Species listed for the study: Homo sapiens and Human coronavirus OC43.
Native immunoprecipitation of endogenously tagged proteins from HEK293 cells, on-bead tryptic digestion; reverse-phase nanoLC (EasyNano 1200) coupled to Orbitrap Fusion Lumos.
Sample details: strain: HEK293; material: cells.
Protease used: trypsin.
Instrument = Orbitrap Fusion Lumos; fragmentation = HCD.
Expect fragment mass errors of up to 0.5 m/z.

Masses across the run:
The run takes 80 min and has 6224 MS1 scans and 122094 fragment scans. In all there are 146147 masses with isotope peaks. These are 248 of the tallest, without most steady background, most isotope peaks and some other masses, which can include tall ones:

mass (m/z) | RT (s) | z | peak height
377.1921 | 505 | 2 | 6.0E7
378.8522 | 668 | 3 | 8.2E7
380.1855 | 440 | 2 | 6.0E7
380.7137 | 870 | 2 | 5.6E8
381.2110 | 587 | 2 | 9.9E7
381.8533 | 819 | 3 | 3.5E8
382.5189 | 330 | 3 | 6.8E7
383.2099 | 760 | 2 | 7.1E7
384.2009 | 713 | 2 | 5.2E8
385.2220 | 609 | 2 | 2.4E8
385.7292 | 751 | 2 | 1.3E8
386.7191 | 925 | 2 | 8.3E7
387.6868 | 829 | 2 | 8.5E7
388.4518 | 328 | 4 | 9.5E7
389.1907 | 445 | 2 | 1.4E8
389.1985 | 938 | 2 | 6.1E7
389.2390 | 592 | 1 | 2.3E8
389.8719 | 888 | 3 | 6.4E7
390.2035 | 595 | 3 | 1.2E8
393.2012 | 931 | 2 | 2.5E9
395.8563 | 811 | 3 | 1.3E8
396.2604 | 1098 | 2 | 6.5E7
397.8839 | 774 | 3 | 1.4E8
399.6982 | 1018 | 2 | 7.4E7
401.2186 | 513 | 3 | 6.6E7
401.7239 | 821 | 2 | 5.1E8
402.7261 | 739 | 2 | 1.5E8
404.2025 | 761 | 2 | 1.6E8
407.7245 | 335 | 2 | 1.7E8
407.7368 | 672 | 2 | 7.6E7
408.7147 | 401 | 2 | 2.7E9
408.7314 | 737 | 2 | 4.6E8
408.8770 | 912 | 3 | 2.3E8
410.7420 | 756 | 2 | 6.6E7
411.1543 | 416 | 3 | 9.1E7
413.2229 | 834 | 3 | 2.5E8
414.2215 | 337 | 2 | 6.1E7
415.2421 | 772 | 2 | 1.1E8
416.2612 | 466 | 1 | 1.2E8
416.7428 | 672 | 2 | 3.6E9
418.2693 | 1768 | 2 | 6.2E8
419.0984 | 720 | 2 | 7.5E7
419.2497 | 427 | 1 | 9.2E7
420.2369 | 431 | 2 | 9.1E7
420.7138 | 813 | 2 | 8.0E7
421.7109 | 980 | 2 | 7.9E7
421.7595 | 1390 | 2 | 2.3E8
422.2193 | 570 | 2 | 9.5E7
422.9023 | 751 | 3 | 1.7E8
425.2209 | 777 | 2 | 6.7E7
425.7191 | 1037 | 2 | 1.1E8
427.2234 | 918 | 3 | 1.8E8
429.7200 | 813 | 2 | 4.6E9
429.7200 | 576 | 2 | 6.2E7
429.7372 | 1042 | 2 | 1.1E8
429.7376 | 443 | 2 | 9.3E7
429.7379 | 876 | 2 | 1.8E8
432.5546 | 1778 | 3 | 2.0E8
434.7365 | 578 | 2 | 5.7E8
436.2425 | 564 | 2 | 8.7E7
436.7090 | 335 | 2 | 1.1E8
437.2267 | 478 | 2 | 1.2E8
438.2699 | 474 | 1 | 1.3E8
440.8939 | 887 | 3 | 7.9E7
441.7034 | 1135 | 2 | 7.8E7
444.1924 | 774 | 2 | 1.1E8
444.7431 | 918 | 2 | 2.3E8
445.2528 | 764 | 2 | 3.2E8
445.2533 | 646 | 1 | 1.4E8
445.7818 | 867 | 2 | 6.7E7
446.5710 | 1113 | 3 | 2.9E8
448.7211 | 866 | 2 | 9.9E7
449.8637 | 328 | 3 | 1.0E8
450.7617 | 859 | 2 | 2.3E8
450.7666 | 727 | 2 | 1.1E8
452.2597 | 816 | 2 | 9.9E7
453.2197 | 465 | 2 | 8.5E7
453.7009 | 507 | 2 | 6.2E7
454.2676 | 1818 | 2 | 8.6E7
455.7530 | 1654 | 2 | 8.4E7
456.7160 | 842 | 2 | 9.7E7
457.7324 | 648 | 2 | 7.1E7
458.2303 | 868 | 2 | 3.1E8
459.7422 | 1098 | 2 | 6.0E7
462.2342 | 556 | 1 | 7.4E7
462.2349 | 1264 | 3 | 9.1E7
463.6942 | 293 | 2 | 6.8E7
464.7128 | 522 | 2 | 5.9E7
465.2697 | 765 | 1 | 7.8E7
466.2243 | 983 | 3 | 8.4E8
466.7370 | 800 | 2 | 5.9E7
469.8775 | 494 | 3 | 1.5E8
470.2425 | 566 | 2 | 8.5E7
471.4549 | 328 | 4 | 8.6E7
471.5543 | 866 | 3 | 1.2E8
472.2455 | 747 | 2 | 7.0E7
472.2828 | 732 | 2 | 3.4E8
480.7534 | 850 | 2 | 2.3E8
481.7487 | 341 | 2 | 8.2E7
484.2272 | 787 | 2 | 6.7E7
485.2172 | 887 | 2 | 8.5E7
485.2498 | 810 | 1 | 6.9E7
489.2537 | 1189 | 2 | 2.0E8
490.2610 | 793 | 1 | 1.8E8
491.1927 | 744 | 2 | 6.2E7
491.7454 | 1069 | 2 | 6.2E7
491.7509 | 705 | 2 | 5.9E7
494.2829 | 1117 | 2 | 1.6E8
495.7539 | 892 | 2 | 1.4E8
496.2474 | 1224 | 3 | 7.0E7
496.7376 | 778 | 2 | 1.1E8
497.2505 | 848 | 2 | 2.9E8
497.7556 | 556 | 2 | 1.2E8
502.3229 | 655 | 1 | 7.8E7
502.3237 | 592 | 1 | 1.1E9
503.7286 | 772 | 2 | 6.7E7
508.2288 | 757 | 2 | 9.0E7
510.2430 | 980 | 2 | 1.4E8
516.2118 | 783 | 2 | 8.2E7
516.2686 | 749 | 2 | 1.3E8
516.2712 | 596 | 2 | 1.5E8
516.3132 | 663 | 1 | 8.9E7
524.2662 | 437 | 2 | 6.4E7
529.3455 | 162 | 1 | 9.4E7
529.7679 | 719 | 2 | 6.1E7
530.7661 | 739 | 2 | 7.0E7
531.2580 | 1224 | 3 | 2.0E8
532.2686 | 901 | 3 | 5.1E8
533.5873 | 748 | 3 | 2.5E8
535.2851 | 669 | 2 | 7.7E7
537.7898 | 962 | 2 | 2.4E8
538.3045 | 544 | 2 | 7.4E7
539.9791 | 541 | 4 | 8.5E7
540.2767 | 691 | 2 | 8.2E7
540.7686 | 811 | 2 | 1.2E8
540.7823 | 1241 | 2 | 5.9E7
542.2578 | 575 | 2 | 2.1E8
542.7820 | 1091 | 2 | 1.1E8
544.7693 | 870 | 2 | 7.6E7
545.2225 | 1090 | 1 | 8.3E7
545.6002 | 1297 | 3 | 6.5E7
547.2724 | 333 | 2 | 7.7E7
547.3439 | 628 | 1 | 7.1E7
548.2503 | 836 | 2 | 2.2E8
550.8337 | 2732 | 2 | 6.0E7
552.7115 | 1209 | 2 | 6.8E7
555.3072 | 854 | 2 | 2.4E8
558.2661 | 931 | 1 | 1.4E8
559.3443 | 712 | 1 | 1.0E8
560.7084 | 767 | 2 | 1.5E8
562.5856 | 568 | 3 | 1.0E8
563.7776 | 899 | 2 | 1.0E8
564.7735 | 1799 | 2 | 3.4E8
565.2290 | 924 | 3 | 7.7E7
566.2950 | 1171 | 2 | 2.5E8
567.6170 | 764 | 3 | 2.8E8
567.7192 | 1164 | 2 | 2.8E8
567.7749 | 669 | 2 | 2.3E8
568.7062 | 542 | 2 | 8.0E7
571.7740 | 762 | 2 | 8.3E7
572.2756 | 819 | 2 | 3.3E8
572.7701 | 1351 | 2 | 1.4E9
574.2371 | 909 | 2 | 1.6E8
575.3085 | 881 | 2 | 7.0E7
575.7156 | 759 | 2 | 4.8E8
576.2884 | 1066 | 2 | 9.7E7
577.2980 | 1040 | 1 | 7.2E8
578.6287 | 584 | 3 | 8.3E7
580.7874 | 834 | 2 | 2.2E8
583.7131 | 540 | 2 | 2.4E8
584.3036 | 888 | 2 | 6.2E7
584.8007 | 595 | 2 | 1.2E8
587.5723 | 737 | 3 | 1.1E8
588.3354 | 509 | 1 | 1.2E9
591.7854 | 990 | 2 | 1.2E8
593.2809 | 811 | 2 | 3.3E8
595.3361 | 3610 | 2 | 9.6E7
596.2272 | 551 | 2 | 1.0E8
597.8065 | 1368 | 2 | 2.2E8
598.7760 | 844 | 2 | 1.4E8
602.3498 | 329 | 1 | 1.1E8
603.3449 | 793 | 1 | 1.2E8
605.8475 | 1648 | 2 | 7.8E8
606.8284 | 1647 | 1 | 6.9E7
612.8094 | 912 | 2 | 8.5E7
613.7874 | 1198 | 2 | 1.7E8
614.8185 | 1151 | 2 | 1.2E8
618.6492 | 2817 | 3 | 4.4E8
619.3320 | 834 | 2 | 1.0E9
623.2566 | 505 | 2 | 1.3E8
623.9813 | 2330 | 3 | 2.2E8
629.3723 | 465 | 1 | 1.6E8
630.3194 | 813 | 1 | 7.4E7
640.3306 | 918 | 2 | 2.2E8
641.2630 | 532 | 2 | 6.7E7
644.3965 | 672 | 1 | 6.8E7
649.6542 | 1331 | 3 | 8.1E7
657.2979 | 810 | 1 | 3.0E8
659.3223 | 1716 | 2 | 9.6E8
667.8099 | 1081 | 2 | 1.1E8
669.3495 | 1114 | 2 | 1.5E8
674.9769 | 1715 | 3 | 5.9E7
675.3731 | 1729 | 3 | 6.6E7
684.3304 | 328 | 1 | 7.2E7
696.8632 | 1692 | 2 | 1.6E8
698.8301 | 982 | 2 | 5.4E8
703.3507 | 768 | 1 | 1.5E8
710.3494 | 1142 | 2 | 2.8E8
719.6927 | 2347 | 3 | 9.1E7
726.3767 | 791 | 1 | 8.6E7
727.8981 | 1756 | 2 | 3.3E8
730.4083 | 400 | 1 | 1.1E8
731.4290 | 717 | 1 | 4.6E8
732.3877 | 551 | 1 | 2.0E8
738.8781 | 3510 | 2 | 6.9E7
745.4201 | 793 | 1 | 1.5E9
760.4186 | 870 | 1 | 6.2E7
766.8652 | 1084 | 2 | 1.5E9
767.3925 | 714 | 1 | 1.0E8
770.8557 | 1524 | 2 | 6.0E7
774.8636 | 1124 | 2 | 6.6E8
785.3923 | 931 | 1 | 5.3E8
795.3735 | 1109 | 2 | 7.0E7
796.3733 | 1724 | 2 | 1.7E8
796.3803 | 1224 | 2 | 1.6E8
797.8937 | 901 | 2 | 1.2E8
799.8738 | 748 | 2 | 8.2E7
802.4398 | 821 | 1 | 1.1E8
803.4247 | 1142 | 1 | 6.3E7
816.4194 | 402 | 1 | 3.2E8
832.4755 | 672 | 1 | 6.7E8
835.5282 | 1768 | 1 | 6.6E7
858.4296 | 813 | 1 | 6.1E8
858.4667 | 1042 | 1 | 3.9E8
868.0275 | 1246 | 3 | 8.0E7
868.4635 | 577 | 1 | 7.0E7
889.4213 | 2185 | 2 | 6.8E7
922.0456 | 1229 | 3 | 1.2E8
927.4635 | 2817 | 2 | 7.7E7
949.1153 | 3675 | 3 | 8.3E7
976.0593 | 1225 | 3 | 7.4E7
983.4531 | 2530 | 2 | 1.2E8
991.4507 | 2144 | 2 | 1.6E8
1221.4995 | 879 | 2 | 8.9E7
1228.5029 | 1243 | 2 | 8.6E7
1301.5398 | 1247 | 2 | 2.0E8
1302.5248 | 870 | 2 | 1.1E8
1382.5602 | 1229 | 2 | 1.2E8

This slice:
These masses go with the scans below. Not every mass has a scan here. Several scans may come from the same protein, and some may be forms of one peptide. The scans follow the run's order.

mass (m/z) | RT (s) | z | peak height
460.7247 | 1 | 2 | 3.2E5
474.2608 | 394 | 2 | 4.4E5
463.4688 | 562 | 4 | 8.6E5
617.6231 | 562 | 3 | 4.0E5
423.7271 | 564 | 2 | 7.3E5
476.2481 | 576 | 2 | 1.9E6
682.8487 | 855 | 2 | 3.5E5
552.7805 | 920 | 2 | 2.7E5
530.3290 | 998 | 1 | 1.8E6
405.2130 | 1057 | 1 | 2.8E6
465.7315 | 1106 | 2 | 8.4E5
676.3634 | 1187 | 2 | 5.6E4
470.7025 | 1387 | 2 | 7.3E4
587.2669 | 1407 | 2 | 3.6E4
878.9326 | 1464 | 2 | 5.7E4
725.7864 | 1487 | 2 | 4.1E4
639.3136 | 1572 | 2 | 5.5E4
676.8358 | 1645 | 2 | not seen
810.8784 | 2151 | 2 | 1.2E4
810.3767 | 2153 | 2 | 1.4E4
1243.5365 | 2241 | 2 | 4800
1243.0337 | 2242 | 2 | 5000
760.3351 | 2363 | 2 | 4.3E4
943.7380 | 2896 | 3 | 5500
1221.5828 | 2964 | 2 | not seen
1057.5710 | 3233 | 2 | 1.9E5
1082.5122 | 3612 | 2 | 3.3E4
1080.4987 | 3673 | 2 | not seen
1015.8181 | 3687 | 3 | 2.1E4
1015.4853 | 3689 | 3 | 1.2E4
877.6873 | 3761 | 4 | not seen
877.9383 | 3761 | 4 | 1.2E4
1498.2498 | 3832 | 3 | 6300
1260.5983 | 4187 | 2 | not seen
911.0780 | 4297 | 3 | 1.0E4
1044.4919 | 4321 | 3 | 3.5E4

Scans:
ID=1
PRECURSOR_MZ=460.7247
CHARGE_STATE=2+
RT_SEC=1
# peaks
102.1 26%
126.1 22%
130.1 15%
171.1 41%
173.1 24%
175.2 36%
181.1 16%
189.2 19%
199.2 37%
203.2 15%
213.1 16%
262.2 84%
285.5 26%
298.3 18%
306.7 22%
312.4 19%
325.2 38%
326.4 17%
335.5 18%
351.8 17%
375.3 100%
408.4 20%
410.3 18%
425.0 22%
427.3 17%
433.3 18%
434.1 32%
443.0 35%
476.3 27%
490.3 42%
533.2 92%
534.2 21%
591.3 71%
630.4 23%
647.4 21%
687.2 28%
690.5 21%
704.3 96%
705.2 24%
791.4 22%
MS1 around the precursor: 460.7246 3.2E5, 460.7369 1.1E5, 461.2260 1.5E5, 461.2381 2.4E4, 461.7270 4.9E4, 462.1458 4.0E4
First choice: ESGNGTLSR
Assignment confidence: 0.99
Identified fragments: 175.2 -> y1 | 262.2 -> y2 | 375.3 -> y3 | 476.3 -> y4 | 533.2 -> y5 | 647.4 -> y6 | 704.3 -> y7 | 791.4 -> y8 | 630.4 -> y6-NH3 | 199.2 -> b2-H2O | 102.1 -> a1 | 189.2 -> a2 | 534.2 -> y5 iso1 | 705.2 -> y7 iso1

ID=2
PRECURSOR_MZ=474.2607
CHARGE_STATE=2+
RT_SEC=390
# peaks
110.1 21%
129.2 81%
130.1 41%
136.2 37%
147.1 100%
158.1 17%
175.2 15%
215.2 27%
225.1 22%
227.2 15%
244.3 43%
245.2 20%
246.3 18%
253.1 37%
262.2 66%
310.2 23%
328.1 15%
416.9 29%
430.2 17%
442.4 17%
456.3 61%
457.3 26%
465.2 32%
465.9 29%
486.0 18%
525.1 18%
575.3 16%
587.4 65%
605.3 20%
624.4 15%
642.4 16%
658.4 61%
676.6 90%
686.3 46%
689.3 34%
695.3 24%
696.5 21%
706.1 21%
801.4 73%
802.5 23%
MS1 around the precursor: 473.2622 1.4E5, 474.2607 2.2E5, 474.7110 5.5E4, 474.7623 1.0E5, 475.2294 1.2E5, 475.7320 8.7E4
First choice: EDKLTVSR
Assignment confidence: 0.85
Identified fragments: 175.2 -> y1 | 262.2 -> y2 | 575.3 -> y5 | 587.4 -> b5 | 686.3 -> b6 | 158.1 -> y1-NH3 | 227.2 -> b2-H2O | 465.2 -> p-H2O++

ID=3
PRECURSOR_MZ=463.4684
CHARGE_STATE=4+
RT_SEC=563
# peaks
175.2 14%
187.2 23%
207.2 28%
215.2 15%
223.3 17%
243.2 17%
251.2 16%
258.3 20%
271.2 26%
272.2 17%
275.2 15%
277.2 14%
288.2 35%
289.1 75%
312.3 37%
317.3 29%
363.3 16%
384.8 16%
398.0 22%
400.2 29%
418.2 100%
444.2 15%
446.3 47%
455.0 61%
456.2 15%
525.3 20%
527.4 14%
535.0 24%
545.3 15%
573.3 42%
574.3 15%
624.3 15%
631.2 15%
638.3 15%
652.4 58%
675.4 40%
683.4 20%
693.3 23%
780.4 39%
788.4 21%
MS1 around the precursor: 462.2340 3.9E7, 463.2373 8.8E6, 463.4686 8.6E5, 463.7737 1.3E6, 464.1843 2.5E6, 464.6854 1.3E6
First choice: ARDTEPQTALHGM(ox)DHR
Assignment confidence: 0.99
Identified fragments: 175.2 -> y1 | 312.3 -> y2 | 631.2 -> y5 | 384.8 -> y6++ | 527.4 -> y9++ | 444.2 -> b4 | 573.3 -> b5 | 652.4 -> b6-H2O | 780.4 -> b7-H2O | 545.3 -> a5

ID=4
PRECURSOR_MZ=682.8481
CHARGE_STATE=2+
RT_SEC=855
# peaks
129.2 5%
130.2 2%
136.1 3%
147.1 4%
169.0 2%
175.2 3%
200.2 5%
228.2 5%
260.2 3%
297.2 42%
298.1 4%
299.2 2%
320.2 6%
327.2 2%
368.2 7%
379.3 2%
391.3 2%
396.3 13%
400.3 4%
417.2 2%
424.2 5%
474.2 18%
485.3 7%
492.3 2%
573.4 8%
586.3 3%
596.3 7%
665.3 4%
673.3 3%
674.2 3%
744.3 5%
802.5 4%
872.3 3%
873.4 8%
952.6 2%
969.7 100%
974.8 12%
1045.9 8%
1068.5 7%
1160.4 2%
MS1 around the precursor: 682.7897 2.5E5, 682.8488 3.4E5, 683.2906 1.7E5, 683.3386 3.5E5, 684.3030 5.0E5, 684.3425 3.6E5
First choice: PAQVPQASGEQPR
Assignment confidence: 0.99
Identified fragments: 175.2 -> y1 | 400.3 -> y3 | 586.3 -> y5 | 673.3 -> y6 | 744.3 -> y7 | 872.3 -> y8 | 969.7 -> y9 | 485.3 -> y9++ | 1068.5 -> y10 | 169.0 -> b2 | 297.2 -> b3 | 396.3 -> b4 | 379.3 -> b4-NH3 | 368.2 -> a4

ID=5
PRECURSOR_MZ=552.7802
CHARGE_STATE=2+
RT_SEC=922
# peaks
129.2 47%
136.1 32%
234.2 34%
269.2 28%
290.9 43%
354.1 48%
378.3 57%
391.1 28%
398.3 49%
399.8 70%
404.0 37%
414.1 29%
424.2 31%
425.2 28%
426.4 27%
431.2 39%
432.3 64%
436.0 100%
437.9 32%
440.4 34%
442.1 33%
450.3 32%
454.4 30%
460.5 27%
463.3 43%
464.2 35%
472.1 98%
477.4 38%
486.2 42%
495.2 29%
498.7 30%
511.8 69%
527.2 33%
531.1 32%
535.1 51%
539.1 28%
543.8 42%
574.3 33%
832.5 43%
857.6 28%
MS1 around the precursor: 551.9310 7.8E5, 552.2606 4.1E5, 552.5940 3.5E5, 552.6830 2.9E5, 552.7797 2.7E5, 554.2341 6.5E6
First choice: GSQGEDGTLIK
Assignment confidence: 0.25
Identified fragments: 531.1 -> y5 | 832.5 -> y8 | 574.3 -> b6 | 543.8 -> p-H2O++

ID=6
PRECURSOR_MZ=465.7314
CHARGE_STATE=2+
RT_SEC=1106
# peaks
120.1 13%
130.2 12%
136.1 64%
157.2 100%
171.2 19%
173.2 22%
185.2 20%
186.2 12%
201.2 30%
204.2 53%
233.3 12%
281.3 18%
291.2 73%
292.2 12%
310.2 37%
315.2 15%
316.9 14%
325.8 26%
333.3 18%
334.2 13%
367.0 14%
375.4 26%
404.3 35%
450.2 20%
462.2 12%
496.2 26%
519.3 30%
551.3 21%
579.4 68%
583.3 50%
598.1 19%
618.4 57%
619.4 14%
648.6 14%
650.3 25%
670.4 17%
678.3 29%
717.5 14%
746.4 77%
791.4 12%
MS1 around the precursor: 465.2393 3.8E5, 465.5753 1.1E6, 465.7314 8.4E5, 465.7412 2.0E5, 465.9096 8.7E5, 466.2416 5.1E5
First choice: ALYSYEGK
Assignment confidence: 0.90
Identified fragments: 204.2 -> y2 | 333.3 -> y3 | 496.2 -> y4 | 583.3 -> y5 | 746.4 -> y6 | 185.2 -> b2 | 130.2 -> y1-NH3 | 157.2 -> a2 | 136.1 -> imm. Y

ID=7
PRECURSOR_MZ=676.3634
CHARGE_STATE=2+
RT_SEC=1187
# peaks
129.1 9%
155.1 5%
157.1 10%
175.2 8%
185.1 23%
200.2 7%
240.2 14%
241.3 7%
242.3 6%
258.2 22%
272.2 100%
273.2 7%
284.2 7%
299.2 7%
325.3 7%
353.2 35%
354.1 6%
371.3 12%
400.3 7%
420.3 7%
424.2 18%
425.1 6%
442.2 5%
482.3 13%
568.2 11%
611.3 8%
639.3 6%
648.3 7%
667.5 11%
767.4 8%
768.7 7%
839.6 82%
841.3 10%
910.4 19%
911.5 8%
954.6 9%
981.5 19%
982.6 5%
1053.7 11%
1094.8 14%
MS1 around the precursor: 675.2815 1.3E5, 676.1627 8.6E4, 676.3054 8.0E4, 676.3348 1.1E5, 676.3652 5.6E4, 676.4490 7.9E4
First choice: WAPGAREAAAPVR
Assignment confidence: 0.99
Identified fragments: 175.2 -> y1 | 371.3 -> y3 | 442.2 -> y4 | 1094.8 -> y11 | 258.2 -> b2 | 639.3 -> b6 | 839.6 -> b8 | 420.3 -> b8++ | 910.4 -> b9 | 981.5 -> b10 | 157.1 -> y1-H2O | 353.2 -> y3-H2O | 424.2 -> y4-H2O | 240.2 -> b2-H2O | 611.3 -> a6 | 667.5 -> p-H2O++ | 354.1 -> y3-H2O iso1 | 425.1 -> y4-H2O iso1 | 911.5 -> b9 iso1 | 982.6 -> b10 iso1

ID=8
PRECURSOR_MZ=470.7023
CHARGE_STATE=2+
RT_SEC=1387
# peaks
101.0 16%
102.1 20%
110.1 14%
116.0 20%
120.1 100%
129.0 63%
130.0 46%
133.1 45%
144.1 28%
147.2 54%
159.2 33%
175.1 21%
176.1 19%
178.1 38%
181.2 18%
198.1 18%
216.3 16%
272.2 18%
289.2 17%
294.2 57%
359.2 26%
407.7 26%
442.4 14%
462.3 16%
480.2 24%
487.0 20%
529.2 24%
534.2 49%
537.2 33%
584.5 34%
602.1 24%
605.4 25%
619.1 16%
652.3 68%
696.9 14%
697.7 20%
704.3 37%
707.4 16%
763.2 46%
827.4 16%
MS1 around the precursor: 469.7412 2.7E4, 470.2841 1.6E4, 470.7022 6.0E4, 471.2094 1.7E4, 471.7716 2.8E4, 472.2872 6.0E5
First choice: C(cam)QDGWFK
Assignment confidence: 0.99
Identified fragments: 147.2 -> y1 | 294.2 -> y2 | 480.2 -> y3 | 537.2 -> y4 | 652.3 -> y5 | 289.2 -> b2 | 129.0 -> y1-H2O | 272.2 -> b2-NH3 | 133.1 -> a1 | 120.1 -> imm. F | 159.2 -> imm. W

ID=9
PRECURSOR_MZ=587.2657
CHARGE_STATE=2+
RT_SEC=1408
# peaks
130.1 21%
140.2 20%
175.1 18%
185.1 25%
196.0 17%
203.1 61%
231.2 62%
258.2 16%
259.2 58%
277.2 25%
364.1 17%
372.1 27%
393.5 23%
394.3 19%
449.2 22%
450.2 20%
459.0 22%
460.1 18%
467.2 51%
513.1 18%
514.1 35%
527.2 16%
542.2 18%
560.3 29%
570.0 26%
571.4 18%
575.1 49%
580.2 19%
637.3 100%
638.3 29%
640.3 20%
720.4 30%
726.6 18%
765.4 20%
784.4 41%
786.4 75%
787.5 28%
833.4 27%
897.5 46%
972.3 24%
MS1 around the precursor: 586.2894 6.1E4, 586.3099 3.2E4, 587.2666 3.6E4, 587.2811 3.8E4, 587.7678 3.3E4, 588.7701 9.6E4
First choice: EM(ox)LM(ox)GIYER
Assignment confidence: 0.99
Identified fragments: 175.1 -> y1 | 467.2 -> y3 | 580.2 -> y4 | 637.3 -> y5 | 784.4 -> y6 | 897.5 -> y7 | 277.2 -> b2 | 372.1 -> b3-H2O | 449.2 -> y3-H2O or y7++ | 638.3 -> y5 iso1

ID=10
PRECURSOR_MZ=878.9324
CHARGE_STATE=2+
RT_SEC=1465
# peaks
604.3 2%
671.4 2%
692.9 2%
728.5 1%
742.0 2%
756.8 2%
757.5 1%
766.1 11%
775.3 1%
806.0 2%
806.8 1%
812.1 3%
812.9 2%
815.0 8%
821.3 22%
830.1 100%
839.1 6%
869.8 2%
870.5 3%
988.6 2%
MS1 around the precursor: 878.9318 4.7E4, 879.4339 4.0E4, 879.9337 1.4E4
First choice: RSALSSS(ph)LRDLSEAGK
Assignment confidence: 0.25
Runners-up: RSALS(ph)SSLRDLSEAGK [0.25]; RSALSS(ph)SLRDLSEAGK [0.20]; RS(ph)ALSSSLRDLSEAGK [0.15]
Identified fragments (first sequence): 806.0 -> b15++ | 671.4 -> b7-H3PO4 | 692.9 -> b13-H3PO4++ | 830.1 -> p-H3PO4++

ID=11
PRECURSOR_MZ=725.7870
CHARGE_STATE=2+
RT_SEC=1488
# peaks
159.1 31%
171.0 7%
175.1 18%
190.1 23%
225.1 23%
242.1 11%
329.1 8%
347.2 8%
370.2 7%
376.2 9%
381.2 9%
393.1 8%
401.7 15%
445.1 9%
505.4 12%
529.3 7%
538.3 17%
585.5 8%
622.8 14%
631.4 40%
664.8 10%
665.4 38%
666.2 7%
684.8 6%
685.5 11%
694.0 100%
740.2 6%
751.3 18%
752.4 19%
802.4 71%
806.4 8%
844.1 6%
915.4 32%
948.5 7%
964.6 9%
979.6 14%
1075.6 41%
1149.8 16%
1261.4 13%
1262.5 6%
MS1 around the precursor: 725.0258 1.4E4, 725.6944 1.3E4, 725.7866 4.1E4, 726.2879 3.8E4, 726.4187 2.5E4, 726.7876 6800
First choice: (ac)-M(ox)WC(cam)LHC(cam)NSER
Assignment confidence: 0.99
Identified fragments: 175.1 -> y1 | 505.4 -> y4 | 665.4 -> y5 | 802.4 -> y6 | 401.7 -> y6++ | 915.4 -> y7 | 1075.6 -> y8 | 538.3 -> y8++ | 1261.4 -> y9 | 190.1 -> b1 | 376.2 -> b2 | 529.3 -> y8-H2O++ | 631.4 -> y9++ or b4-H2O | 159.1 -> imm. W | 666.2 -> y5 iso1 | 1262.5 -> y9 iso1

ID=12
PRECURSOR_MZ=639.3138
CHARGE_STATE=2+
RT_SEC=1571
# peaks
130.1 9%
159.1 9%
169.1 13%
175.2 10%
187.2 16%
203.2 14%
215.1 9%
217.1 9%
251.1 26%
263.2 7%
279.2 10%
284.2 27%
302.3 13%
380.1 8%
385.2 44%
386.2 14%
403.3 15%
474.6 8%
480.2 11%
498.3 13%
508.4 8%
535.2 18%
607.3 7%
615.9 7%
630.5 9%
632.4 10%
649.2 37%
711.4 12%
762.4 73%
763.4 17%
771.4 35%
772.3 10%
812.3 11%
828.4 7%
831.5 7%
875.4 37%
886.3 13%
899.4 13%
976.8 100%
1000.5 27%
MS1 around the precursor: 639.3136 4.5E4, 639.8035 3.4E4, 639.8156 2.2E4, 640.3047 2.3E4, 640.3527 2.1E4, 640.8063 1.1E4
First choice: DSVTILNSGEDK
Assignment confidence: 0.99
Identified fragments: 535.2 -> y5 | 649.2 -> y6 | 762.4 -> y7 | 875.4 -> y8 | 976.8 -> y9 | 203.2 -> b2 | 302.3 -> b3 | 403.3 -> b4 | 130.1 -> y1-NH3 | 284.2 -> b3-H2O | 385.2 -> b4-H2O | 498.3 -> b5-H2O | 175.2 -> a2 | 630.5 -> p-H2O++ | 386.2 -> b4-H2O iso1 | 763.4 -> y7 iso1

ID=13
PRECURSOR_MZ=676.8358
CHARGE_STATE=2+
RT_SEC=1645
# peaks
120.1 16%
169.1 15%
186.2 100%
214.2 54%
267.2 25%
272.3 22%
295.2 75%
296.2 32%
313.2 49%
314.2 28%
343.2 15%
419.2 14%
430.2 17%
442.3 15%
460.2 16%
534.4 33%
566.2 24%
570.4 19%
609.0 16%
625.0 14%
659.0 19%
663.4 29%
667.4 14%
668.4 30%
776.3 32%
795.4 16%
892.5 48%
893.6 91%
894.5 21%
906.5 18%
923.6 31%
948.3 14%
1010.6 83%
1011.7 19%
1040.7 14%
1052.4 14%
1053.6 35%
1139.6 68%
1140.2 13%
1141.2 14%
First choice: NVESFLEAC(cam)RK
Assignment confidence: 0.99
Identified fragments: 534.4 -> y4 | 663.4 -> y5 | 776.3 -> y6 | 923.6 -> y7 | 1010.6 -> y8 | 1139.6 -> y9 | 570.4 -> y9++ | 214.2 -> b2 | 343.2 -> b3 | 430.2 -> b4 | 906.5 -> y7-NH3 | 186.2 -> a2 | 120.1 -> imm. F | 1011.7 -> y8 iso1

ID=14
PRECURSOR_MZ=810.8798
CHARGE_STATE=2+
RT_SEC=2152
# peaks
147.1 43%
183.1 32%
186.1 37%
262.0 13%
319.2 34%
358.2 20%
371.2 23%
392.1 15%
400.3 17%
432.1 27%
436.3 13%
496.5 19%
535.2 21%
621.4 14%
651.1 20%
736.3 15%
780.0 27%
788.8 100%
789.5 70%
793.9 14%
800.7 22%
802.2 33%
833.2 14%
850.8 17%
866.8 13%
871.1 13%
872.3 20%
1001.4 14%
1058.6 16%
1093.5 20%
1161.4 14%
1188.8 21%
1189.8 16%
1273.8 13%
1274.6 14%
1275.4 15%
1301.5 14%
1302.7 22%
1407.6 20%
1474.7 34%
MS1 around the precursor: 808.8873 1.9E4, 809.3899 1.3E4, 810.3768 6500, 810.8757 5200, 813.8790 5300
First choice: RVDENWAEGMLGDK with an M+1 precursor
Assignment confidence: 0.90
Runners-up: RVDEN(deam)WAEGMLGDK [0.10]
Identified fragments (first sequence): 147.1 -> y1 | 262.0 -> y2 | 319.2 -> y3 | 432.1 -> y4 | 371.2 -> b3 | 436.3 -> b7++ | 1301.5 -> b11

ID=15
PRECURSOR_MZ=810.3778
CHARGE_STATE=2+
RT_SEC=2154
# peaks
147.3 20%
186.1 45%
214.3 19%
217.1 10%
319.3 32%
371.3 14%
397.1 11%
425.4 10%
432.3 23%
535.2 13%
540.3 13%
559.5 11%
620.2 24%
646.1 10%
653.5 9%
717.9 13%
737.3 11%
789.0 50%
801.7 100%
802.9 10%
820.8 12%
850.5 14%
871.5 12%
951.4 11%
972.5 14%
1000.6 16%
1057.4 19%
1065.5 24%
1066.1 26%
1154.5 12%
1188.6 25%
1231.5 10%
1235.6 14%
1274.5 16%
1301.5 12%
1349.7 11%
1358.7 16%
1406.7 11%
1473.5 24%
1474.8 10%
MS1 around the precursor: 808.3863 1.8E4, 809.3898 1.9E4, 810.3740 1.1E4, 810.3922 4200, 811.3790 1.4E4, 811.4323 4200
First choice: RVDENWAEGMLGDK
Assignment confidence: 0.99
Identified fragments: 147.3 -> y1 | 319.3 -> y3 | 432.3 -> y4 | 620.2 -> y6 | 371.3 -> b3 | 871.5 -> b7 | 1000.6 -> b8 | 1057.4 -> b9 | 1188.6 -> b10 | 1301.5 -> b11 | 1358.7 -> b12 | 1473.5 -> b13 | 972.5 -> a8 | 801.7 -> p-H2O++

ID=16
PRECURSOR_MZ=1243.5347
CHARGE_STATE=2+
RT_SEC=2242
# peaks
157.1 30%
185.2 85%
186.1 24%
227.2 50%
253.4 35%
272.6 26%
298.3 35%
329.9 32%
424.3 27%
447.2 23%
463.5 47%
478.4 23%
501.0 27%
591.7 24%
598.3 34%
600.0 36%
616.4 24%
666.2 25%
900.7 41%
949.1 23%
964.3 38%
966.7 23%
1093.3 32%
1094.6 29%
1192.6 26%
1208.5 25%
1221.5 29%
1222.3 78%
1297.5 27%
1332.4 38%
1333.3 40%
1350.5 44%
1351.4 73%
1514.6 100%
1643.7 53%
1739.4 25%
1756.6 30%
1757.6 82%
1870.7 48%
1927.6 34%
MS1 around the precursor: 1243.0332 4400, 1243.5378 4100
First choice: ALLSSSGLNEYEEEN(deam)EEEDAEK
Assignment confidence: 0.85
Identified fragments: 964.3 -> y8 | 1093.3 -> y9 | 1222.3 -> y10 | 1351.4 -> y11 | 1514.6 -> y12 | 1643.7 -> y13 | 1757.6 -> y14 | 1870.7 -> y15 | 1927.6 -> y16 | 1208.5 -> y21++ | 185.2 -> b2 | 298.3 -> b3 | 616.4 -> b7 | 598.3 -> b7-H2O | 157.1 -> a2

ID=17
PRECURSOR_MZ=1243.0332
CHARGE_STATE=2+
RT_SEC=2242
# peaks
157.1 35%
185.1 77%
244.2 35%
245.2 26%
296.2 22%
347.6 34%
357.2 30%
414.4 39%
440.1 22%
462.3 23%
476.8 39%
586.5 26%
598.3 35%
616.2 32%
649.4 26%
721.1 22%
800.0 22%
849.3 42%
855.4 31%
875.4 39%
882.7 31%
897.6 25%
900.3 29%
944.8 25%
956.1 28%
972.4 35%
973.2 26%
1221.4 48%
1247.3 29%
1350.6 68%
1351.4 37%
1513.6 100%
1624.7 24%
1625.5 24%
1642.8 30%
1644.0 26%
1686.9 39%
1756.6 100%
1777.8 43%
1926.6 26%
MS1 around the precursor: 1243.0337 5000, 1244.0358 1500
First choice: ALLSSSGLNEYEEENEEEDAEK
Assignment confidence: 0.99
Identified fragments: 462.3 -> y4 | 849.3 -> y7 | 1221.4 -> y10 | 1350.6 -> y11 | 1513.6 -> y12 | 1642.8 -> y13 | 1756.6 -> y14 | 1926.6 -> y16 | 185.1 -> b2 | 616.2 -> b7 | 972.4 -> b10 | 1624.7 -> y13-H2O | 598.3 -> b7-H2O | 157.1 -> a2 | 357.2 -> a4 | 1351.4 -> y11 iso1 | 1625.5 -> y13-H2O iso1 | 1644.0 -> y13 iso1

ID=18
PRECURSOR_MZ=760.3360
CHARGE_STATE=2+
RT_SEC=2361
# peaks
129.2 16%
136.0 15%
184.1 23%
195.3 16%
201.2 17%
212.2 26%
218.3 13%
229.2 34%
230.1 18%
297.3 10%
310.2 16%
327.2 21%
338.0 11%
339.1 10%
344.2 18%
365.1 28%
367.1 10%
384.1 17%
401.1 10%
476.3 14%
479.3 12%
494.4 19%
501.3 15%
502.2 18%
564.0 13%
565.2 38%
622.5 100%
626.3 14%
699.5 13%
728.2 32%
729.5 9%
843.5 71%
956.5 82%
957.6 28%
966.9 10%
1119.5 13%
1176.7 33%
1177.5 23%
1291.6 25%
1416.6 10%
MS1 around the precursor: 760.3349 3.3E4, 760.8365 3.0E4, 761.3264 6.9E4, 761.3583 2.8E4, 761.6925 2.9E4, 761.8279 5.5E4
First choice: NNDGYIDYAEFAK
Assignment confidence: 0.99
Identified fragments: 218.3 -> y2 | 365.1 -> y3 | 494.4 -> y4 | 565.2 -> y5 | 728.2 -> y6 | 843.5 -> y7 | 956.5 -> y8 | 1119.5 -> y9 | 1176.7 -> y10 | 1291.6 -> y11 | 229.2 -> b2 | 344.2 -> b3 | 401.1 -> b4 | 564.0 -> b5 | 129.2 -> y1-H2O | 476.3 -> y4-H2O | 212.2 -> b2-NH3 | 327.2 -> b3-NH3 | 384.1 -> b4-NH3 | 201.2 -> a2 or y2-NH3 | 136.0 -> imm. Y | 957.6 -> y8 iso1 | 1177.5 -> y10 iso1

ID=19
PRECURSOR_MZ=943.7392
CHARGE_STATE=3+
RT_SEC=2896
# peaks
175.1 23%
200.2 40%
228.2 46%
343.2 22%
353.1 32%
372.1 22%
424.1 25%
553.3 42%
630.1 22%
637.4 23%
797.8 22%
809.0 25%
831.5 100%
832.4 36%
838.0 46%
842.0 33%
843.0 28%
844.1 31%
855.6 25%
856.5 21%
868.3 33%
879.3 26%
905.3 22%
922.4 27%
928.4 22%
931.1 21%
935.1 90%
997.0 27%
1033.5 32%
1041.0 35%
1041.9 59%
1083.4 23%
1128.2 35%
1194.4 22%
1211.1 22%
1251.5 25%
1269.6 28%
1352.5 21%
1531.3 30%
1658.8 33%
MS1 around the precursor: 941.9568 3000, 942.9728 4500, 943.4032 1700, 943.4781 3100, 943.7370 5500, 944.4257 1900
First choice: EDGSADGDPVQ(deam)IDFIDSHVPGEDEER
Assignment confidence: 0.60
Runners-up: EDGSADGDPVQIDFIDSHVPGEDEER with an M+1 precursor [0.25]
Identified fragments (first sequence): 175.1 -> y1 | 831.5 -> y7 | 1269.6 -> y11 | 879.3 -> y15++ | 630.1 -> y16+++ | 1041.9 -> y18++ | 1128.2 -> y20++ | 1251.5 -> y11-H2O | 935.1 -> y16-H2O++ | 832.4 -> y7 iso1

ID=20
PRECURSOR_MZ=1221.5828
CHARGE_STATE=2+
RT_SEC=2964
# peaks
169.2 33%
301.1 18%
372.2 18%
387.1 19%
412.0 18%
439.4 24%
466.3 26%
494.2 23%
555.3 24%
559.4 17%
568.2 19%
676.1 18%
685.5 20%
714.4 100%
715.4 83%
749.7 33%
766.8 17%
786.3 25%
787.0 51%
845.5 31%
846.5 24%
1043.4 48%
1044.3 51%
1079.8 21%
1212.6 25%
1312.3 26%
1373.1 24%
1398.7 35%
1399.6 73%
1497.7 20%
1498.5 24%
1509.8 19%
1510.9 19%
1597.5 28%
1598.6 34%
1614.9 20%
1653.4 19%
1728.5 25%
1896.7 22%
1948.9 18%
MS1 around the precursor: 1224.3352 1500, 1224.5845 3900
First choice: VWAHYEEQ(deam)PVEEVMPVLEEK
Assignment confidence: 0.80
Identified fragments: 714.4 -> y6 | 845.5 -> y7 | 1398.7 -> y12 | 1948.9 -> y16 | 1043.4 -> y17++ | 494.2 -> b4 | 786.3 -> b6 | 1044.3 -> b8 | 685.5 -> b11++ | 1498.5 -> b12 | 749.7 -> b12++ | 1597.5 -> b13 | 1728.5 -> b14 | 387.1 -> y3-H2O | 1509.8 -> y13-H2O | 466.3 -> a4 | 1212.6 -> p-H2O++ | 1510.9 -> y13-H2O iso1 | 1598.6 -> b13 iso1

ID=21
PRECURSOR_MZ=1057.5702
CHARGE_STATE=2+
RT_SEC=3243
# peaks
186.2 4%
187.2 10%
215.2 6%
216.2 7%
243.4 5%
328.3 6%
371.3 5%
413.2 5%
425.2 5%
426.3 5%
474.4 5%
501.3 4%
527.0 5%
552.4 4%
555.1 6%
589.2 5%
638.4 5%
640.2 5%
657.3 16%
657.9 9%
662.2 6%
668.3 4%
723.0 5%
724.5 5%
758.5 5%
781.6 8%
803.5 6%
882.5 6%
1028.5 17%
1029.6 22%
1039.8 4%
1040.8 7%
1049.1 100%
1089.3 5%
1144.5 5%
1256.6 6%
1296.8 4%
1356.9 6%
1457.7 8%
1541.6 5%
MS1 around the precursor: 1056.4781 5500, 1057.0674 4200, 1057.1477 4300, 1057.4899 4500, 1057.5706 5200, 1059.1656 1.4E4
First choice: TILSNQTVDIPENVDITLK with an M+1 precursor
Assignment confidence: 0.50
Runners-up: TILSNQTVDIPEN(deam)VDITLK [0.35]
Identified fragments (first sequence): 474.4 -> y4 | 589.2 -> y5 | 1028.5 -> y9 | 1256.6 -> y11 | 215.2 -> b2 | 328.3 -> b3 | 657.3 -> b6 | 758.5 -> b7 | 640.2 -> b6-NH3 | 187.2 -> a2 | 501.3 -> a5

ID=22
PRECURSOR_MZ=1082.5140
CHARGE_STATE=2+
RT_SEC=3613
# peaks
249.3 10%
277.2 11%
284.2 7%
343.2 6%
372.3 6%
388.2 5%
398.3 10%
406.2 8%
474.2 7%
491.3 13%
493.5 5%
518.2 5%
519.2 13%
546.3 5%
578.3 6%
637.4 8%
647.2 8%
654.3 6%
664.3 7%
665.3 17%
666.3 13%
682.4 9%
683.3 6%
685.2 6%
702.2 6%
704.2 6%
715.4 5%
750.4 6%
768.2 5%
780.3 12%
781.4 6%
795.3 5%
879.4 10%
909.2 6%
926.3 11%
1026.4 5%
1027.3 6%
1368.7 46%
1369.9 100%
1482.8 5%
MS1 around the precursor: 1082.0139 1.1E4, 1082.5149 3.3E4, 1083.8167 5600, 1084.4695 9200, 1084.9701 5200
First choice: IYFGSNIPNMFVDSSC(cam)ALK with an M+1 precursor
Assignment confidence: 0.80
Runners-up: IYFGSNIPN(deam)MFVDSSC(cam)ALK [0.10]
Identified fragments (first sequence): 491.3 -> y4 | 578.3 -> y5 | 780.3 -> y7 | 879.4 -> y8 | 1026.4 -> y9 | 1368.7 -> y12 | 277.2 -> b2 | 682.4 -> b6 | 795.3 -> b7 | 474.2 -> y4-NH3 | 647.2 -> y6-H2O | 406.2 -> b3-H2O | 664.3 -> b6-H2O | 249.3 -> a2 | 654.3 -> a6 | 665.3 -> b6-NH3 or y6 | 781.4 -> y7 iso1

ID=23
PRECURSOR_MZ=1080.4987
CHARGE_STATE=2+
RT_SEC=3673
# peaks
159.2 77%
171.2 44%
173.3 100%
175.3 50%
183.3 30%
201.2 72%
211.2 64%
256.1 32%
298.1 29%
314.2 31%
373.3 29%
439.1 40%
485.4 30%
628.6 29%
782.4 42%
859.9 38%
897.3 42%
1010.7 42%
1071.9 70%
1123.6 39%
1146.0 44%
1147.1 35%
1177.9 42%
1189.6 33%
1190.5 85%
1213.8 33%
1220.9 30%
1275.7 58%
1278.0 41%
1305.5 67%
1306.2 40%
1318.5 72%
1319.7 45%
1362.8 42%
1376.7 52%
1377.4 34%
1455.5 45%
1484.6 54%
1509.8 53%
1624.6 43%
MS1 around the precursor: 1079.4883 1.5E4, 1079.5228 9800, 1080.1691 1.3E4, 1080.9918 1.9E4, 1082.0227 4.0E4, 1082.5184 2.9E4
First choice: unidentified

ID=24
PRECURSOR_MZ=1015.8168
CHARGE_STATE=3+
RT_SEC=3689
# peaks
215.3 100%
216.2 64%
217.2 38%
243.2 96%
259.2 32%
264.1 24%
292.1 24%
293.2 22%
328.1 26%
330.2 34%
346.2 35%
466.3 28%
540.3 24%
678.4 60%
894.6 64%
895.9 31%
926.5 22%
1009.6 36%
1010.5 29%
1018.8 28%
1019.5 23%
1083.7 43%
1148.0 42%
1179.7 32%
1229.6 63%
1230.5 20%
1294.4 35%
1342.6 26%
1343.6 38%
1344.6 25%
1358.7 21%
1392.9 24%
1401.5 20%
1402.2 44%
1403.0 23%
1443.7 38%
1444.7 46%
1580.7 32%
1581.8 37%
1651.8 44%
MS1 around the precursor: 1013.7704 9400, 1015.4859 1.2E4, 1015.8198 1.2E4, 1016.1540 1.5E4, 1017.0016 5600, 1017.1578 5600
First choice: IESEEYEEALSLAHTYGLDTDLVYQR with an M+1 precursor
Assignment confidence: 0.35
Identified fragments: 466.3 -> y3 | 678.4 -> y5 | 894.6 -> y7 | 1009.6 -> y8 | 1179.7 -> y10 | 1342.6 -> y11 | 1443.7 -> y12 | 1580.7 -> y13 | 1651.8 -> y14 | 926.5 -> y16++ | 1148.0 -> y20++ | 1401.5 -> y24++ | 243.2 -> b2 | 330.2 -> b3 | 1392.9 -> y24-H2O++ | 215.3 -> a2 | 1018.8 -> y18++ or b18++ | 1010.5 -> y8 iso1 | 1581.8 -> y13 iso1

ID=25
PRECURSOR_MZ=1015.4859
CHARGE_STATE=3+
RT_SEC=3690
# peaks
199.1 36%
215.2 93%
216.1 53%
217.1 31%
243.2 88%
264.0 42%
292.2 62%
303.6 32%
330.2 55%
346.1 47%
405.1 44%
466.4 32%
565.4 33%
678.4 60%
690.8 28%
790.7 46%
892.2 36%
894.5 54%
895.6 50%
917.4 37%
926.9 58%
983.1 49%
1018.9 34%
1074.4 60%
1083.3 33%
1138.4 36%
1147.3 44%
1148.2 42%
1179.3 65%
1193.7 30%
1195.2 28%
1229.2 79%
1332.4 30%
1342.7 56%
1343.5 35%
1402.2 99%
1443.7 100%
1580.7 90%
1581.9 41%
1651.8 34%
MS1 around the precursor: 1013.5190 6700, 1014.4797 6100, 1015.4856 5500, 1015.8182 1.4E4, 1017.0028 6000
First choice: IESEEYEEALSLAHTYGLDTDLVYQR
Assignment confidence: 0.99
Identified fragments: 466.4 -> y3 | 565.4 -> y4 | 678.4 -> y5 | 894.5 -> y7 | 1342.7 -> y11 | 1443.7 -> y12 | 1580.7 -> y13 | 790.7 -> y13++ | 1651.8 -> y14 | 926.9 -> y16++ | 983.1 -> y17++ | 1083.3 -> y19++ | 1229.2 -> y21++ | 1402.2 -> y24++ | 243.2 -> b2 | 330.2 -> b3 | 215.2 -> a2 | 1018.9 -> y18++ or b18++ | 1343.5 -> y11 iso1 | 1581.9 -> y13 iso1

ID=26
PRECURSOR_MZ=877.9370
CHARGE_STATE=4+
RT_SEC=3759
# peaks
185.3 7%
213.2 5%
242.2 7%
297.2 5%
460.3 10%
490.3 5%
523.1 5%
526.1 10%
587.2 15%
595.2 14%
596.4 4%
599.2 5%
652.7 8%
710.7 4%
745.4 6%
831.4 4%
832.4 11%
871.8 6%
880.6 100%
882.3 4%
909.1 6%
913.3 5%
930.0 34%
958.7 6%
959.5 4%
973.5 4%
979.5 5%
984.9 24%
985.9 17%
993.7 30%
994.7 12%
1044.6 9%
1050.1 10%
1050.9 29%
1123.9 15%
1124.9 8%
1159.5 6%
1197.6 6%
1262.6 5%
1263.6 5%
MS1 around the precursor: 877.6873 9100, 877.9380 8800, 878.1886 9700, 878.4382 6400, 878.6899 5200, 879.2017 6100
First choice: VLPAQATEYAFAFIQVPQ(deam)DDDARTDAVDSVVR
Assignment confidence: 0.25
Identified fragments: 460.3 -> y4 | 745.4 -> y7 | 595.2 -> y11++ | 652.7 -> y12++ | 880.6 -> y16++ | 930.0 -> y17++ | 993.7 -> y18++ | 1050.9 -> y19++ | 1123.9 -> y20++ | 1159.5 -> y21++ | 213.2 -> b2 | 973.5 -> b9 | 1044.6 -> b10 | 1262.6 -> b12 | 984.9 -> y18-H2O++ | 979.5 -> b18-H2O++ | 185.3 -> a2

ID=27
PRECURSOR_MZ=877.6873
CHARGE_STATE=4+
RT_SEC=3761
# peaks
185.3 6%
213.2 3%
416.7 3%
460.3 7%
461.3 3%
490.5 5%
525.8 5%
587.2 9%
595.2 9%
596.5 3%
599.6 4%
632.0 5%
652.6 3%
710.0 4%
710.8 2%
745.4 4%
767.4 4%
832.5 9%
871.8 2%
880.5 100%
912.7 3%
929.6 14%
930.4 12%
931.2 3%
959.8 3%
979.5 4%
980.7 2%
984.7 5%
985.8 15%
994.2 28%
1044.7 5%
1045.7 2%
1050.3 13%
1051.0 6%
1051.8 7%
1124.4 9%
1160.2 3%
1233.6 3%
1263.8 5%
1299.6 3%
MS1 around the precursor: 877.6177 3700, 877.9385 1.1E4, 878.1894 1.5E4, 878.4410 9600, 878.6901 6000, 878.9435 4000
First choice: VLPAQATEYAFAFIQVPQDDDARTDAVDSVVR
Assignment confidence: 0.90
Identified fragments: 460.3 -> y4 | 745.4 -> y7 | 595.2 -> y11++ | 652.6 -> y12++ | 710.0 -> y13++ | 587.2 -> y16+++ | 929.6 -> y17++ | 1050.3 -> y19++ | 213.2 -> b2 | 1044.7 -> b10 | 984.7 -> y18-H2O++ | 185.3 -> a2 | 461.3 -> y4 iso1

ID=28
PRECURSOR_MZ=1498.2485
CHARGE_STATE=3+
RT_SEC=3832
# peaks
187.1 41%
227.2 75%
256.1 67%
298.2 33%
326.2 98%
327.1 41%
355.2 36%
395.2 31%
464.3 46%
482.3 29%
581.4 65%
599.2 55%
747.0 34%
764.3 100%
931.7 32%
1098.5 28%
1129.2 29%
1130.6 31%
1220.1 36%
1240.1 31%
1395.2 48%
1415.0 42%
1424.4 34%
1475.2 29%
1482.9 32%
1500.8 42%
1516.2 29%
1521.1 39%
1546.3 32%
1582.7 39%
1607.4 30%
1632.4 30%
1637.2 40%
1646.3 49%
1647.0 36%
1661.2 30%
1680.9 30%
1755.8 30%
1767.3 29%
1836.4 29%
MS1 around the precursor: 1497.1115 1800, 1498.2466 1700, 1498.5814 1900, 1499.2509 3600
First choice: none found

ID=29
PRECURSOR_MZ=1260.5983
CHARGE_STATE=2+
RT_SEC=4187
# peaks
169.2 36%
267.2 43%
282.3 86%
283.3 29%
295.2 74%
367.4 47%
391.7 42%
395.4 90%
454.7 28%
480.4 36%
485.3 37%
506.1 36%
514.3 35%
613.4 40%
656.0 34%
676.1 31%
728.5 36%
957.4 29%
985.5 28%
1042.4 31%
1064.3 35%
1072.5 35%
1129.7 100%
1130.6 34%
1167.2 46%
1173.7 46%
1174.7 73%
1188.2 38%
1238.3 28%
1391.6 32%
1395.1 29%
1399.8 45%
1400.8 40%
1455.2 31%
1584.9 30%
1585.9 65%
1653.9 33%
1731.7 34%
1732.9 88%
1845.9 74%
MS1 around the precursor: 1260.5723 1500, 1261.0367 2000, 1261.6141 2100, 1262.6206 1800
First choice: MYVPALIFGQ(deam)LLTSSNYDDDEK
Assignment confidence: 0.55
Runners-up: MYVPALIFGQLLTSSNYDDDEK with an M+1 precursor [0.20]
Identified fragments (first sequence): 506.1 -> y4 | 985.5 -> y8 | 1072.5 -> y9 | 1173.7 -> y10 | 1399.8 -> y12 | 1585.9 -> y14 | 1732.9 -> y15 | 1845.9 -> y16 | 1064.3 -> y19++ | 295.2 -> b2 | 267.2 -> a2 | 1400.8 -> y12 iso1

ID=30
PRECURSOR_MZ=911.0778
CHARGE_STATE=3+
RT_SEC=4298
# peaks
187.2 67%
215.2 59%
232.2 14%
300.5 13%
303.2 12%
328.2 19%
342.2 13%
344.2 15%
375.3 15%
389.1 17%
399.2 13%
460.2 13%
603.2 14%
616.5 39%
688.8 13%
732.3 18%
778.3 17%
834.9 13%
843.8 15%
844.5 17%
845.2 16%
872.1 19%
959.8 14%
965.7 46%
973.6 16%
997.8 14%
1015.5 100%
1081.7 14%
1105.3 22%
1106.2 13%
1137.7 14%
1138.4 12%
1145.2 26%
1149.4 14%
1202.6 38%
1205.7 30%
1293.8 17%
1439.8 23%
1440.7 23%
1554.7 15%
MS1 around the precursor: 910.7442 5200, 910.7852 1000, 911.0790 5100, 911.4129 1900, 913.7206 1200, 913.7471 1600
First choice: no reliable match

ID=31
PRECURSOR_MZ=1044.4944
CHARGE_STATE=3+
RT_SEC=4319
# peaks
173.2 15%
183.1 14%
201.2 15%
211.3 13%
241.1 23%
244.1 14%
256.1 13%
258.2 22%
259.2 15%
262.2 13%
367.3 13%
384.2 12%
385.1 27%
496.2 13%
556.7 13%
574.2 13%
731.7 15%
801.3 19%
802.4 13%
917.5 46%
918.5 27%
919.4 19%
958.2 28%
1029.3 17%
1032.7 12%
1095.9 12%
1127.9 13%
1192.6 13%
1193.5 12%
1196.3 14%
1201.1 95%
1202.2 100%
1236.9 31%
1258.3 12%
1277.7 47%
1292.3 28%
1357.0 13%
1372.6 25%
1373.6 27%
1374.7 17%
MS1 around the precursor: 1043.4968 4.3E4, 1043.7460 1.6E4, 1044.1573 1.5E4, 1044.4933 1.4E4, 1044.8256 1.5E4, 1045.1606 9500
First choice: EEGSEQAPLMSEDELIN(deam)IIDGVLRDDDK
Assignment confidence: 0.35
Identified fragments: 262.2 -> y2 | 917.5 -> y8 | 1032.7 -> y9 | 1373.6 -> y12 | 1095.9 -> y19++ | 1201.1 -> y21++ | 801.3 -> y21+++ | 1236.9 -> y22++ | 244.1 -> y2-H2O | 241.1 -> b2-H2O | 385.1 -> b4-H2O | 918.5 -> y8 iso1 | 1374.7 -> y12 iso1

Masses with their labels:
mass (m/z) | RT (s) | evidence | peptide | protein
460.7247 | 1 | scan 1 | ESGNGTLSR | IQSEC1
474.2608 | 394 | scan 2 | EDKLTVSR | ATP5F1B
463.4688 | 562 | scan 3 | ARDTEPQTALHGM(ox)DHR | IQSEC1
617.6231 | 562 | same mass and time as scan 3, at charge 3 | ARDTEPQTALHGM(ox)DHR | IQSEC1
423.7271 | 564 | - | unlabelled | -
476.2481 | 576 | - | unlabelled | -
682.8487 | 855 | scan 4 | PAQVPQASGEQPR | MAPKBP1
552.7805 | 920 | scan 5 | GSQGEDGTLIK (only a guess) | MAPKBP1, if the peptide is right
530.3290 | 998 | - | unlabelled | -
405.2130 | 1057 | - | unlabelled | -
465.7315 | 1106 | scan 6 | ALYSYEGK | SH3RF3
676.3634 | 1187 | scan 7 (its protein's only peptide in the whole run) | WAPGAREAAAPVR | MYO9B (rests on one peptide)
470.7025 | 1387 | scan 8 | C(cam)QDGWFK | SH3RF3 (or a close relative)
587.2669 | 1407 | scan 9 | EM(ox)LM(ox)GIYER | IQSEC1
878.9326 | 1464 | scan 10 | RSALSSS(ph)LRDLSEAGK (site uncertain) | IQSEC1
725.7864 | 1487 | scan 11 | (ac)-M(ox)WC(cam)LHC(cam)NSER | IQSEC1
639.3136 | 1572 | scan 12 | DSVTILNSGEDK | OCRL
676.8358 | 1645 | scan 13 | NVESFLEAC(cam)RK | LRCH4
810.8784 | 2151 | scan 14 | RVDENWAEGMLGDK with an M+1 precursor | SH3RF3
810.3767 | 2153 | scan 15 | RVDENWAEGMLGDK | SH3RF3
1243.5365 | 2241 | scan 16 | ALLSSSGLNEYEEEN(deam)EEEDAEK | MFSD4B
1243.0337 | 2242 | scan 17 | ALLSSSGLNEYEEENEEEDAEK | MFSD4B
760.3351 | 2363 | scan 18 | NNDGYIDYAEFAK | MCFD2
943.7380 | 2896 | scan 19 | EDGSADGDPVQ(deam)IDFIDSHVPGEDEER (uncertain) | LRCH4
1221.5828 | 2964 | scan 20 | VWAHYEEQ(deam)PVEEVMPVLEEK (uncertain) | SND1, if the peptide is right
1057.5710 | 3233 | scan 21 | TILSNQTVDIPENVDITLK with an M+1 precursor (uncertain) | RPL9
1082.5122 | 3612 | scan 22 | IYFGSNIPNMFVDSSC(cam)ALK with an M+1 precursor (uncertain) | ERLIN1
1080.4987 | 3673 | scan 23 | unlabelled | -
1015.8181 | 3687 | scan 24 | IESEEYEEALSLAHTYGLDTDLVYQR with an M+1 precursor (only a guess) | NBAS, if the peptide is right
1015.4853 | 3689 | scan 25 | IESEEYEEALSLAHTYGLDTDLVYQR | NBAS
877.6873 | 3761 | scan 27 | VLPAQATEYAFAFIQVPQDDDARTDAVDSVVR | SND1
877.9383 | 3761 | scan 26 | VLPAQATEYAFAFIQVPQ(deam)DDDARTDAVDSVVR (only a guess) | SND1, if the peptide is right
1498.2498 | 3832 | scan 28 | unlabelled | -
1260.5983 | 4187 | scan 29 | MYVPALIFGQ(deam)LLTSSNYDDDEK (uncertain) | TOP2A, if the peptide is right
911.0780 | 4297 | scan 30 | unlabelled | -
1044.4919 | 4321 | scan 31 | EEGSEQAPLMSEDELIN(deam)IIDGVLRDDDK (only a guess) | MCFD2, if the peptide is right

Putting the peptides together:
- Scans 1, 3, 9, 10 and 11: 5 peptides of IQ motif and SEC7 domain-containing protein 1 (IQSEC1, Q6DN90). These scans cover residues 1-10, 276-291, 698-706, 896-904 and 919-934 of its 963 residues.
- Scans 6, 8, 14 and 15: 3 peptides of E3 ubiquitin-protein ligase SH3RF3 (SH3RF3, Q8TEJ3). These scans cover residues 201-208, 292-305 and 497-503 of its 882 residues. 1 of the peptides could also come from a close relative.
- Scans 13 and 19: 2 peptides of Leucine-rich repeat and calponin homology domain-containing protein 4 (LRCH4, O75427). These scans cover residues 343-368 and 603-613 of its 683 residues.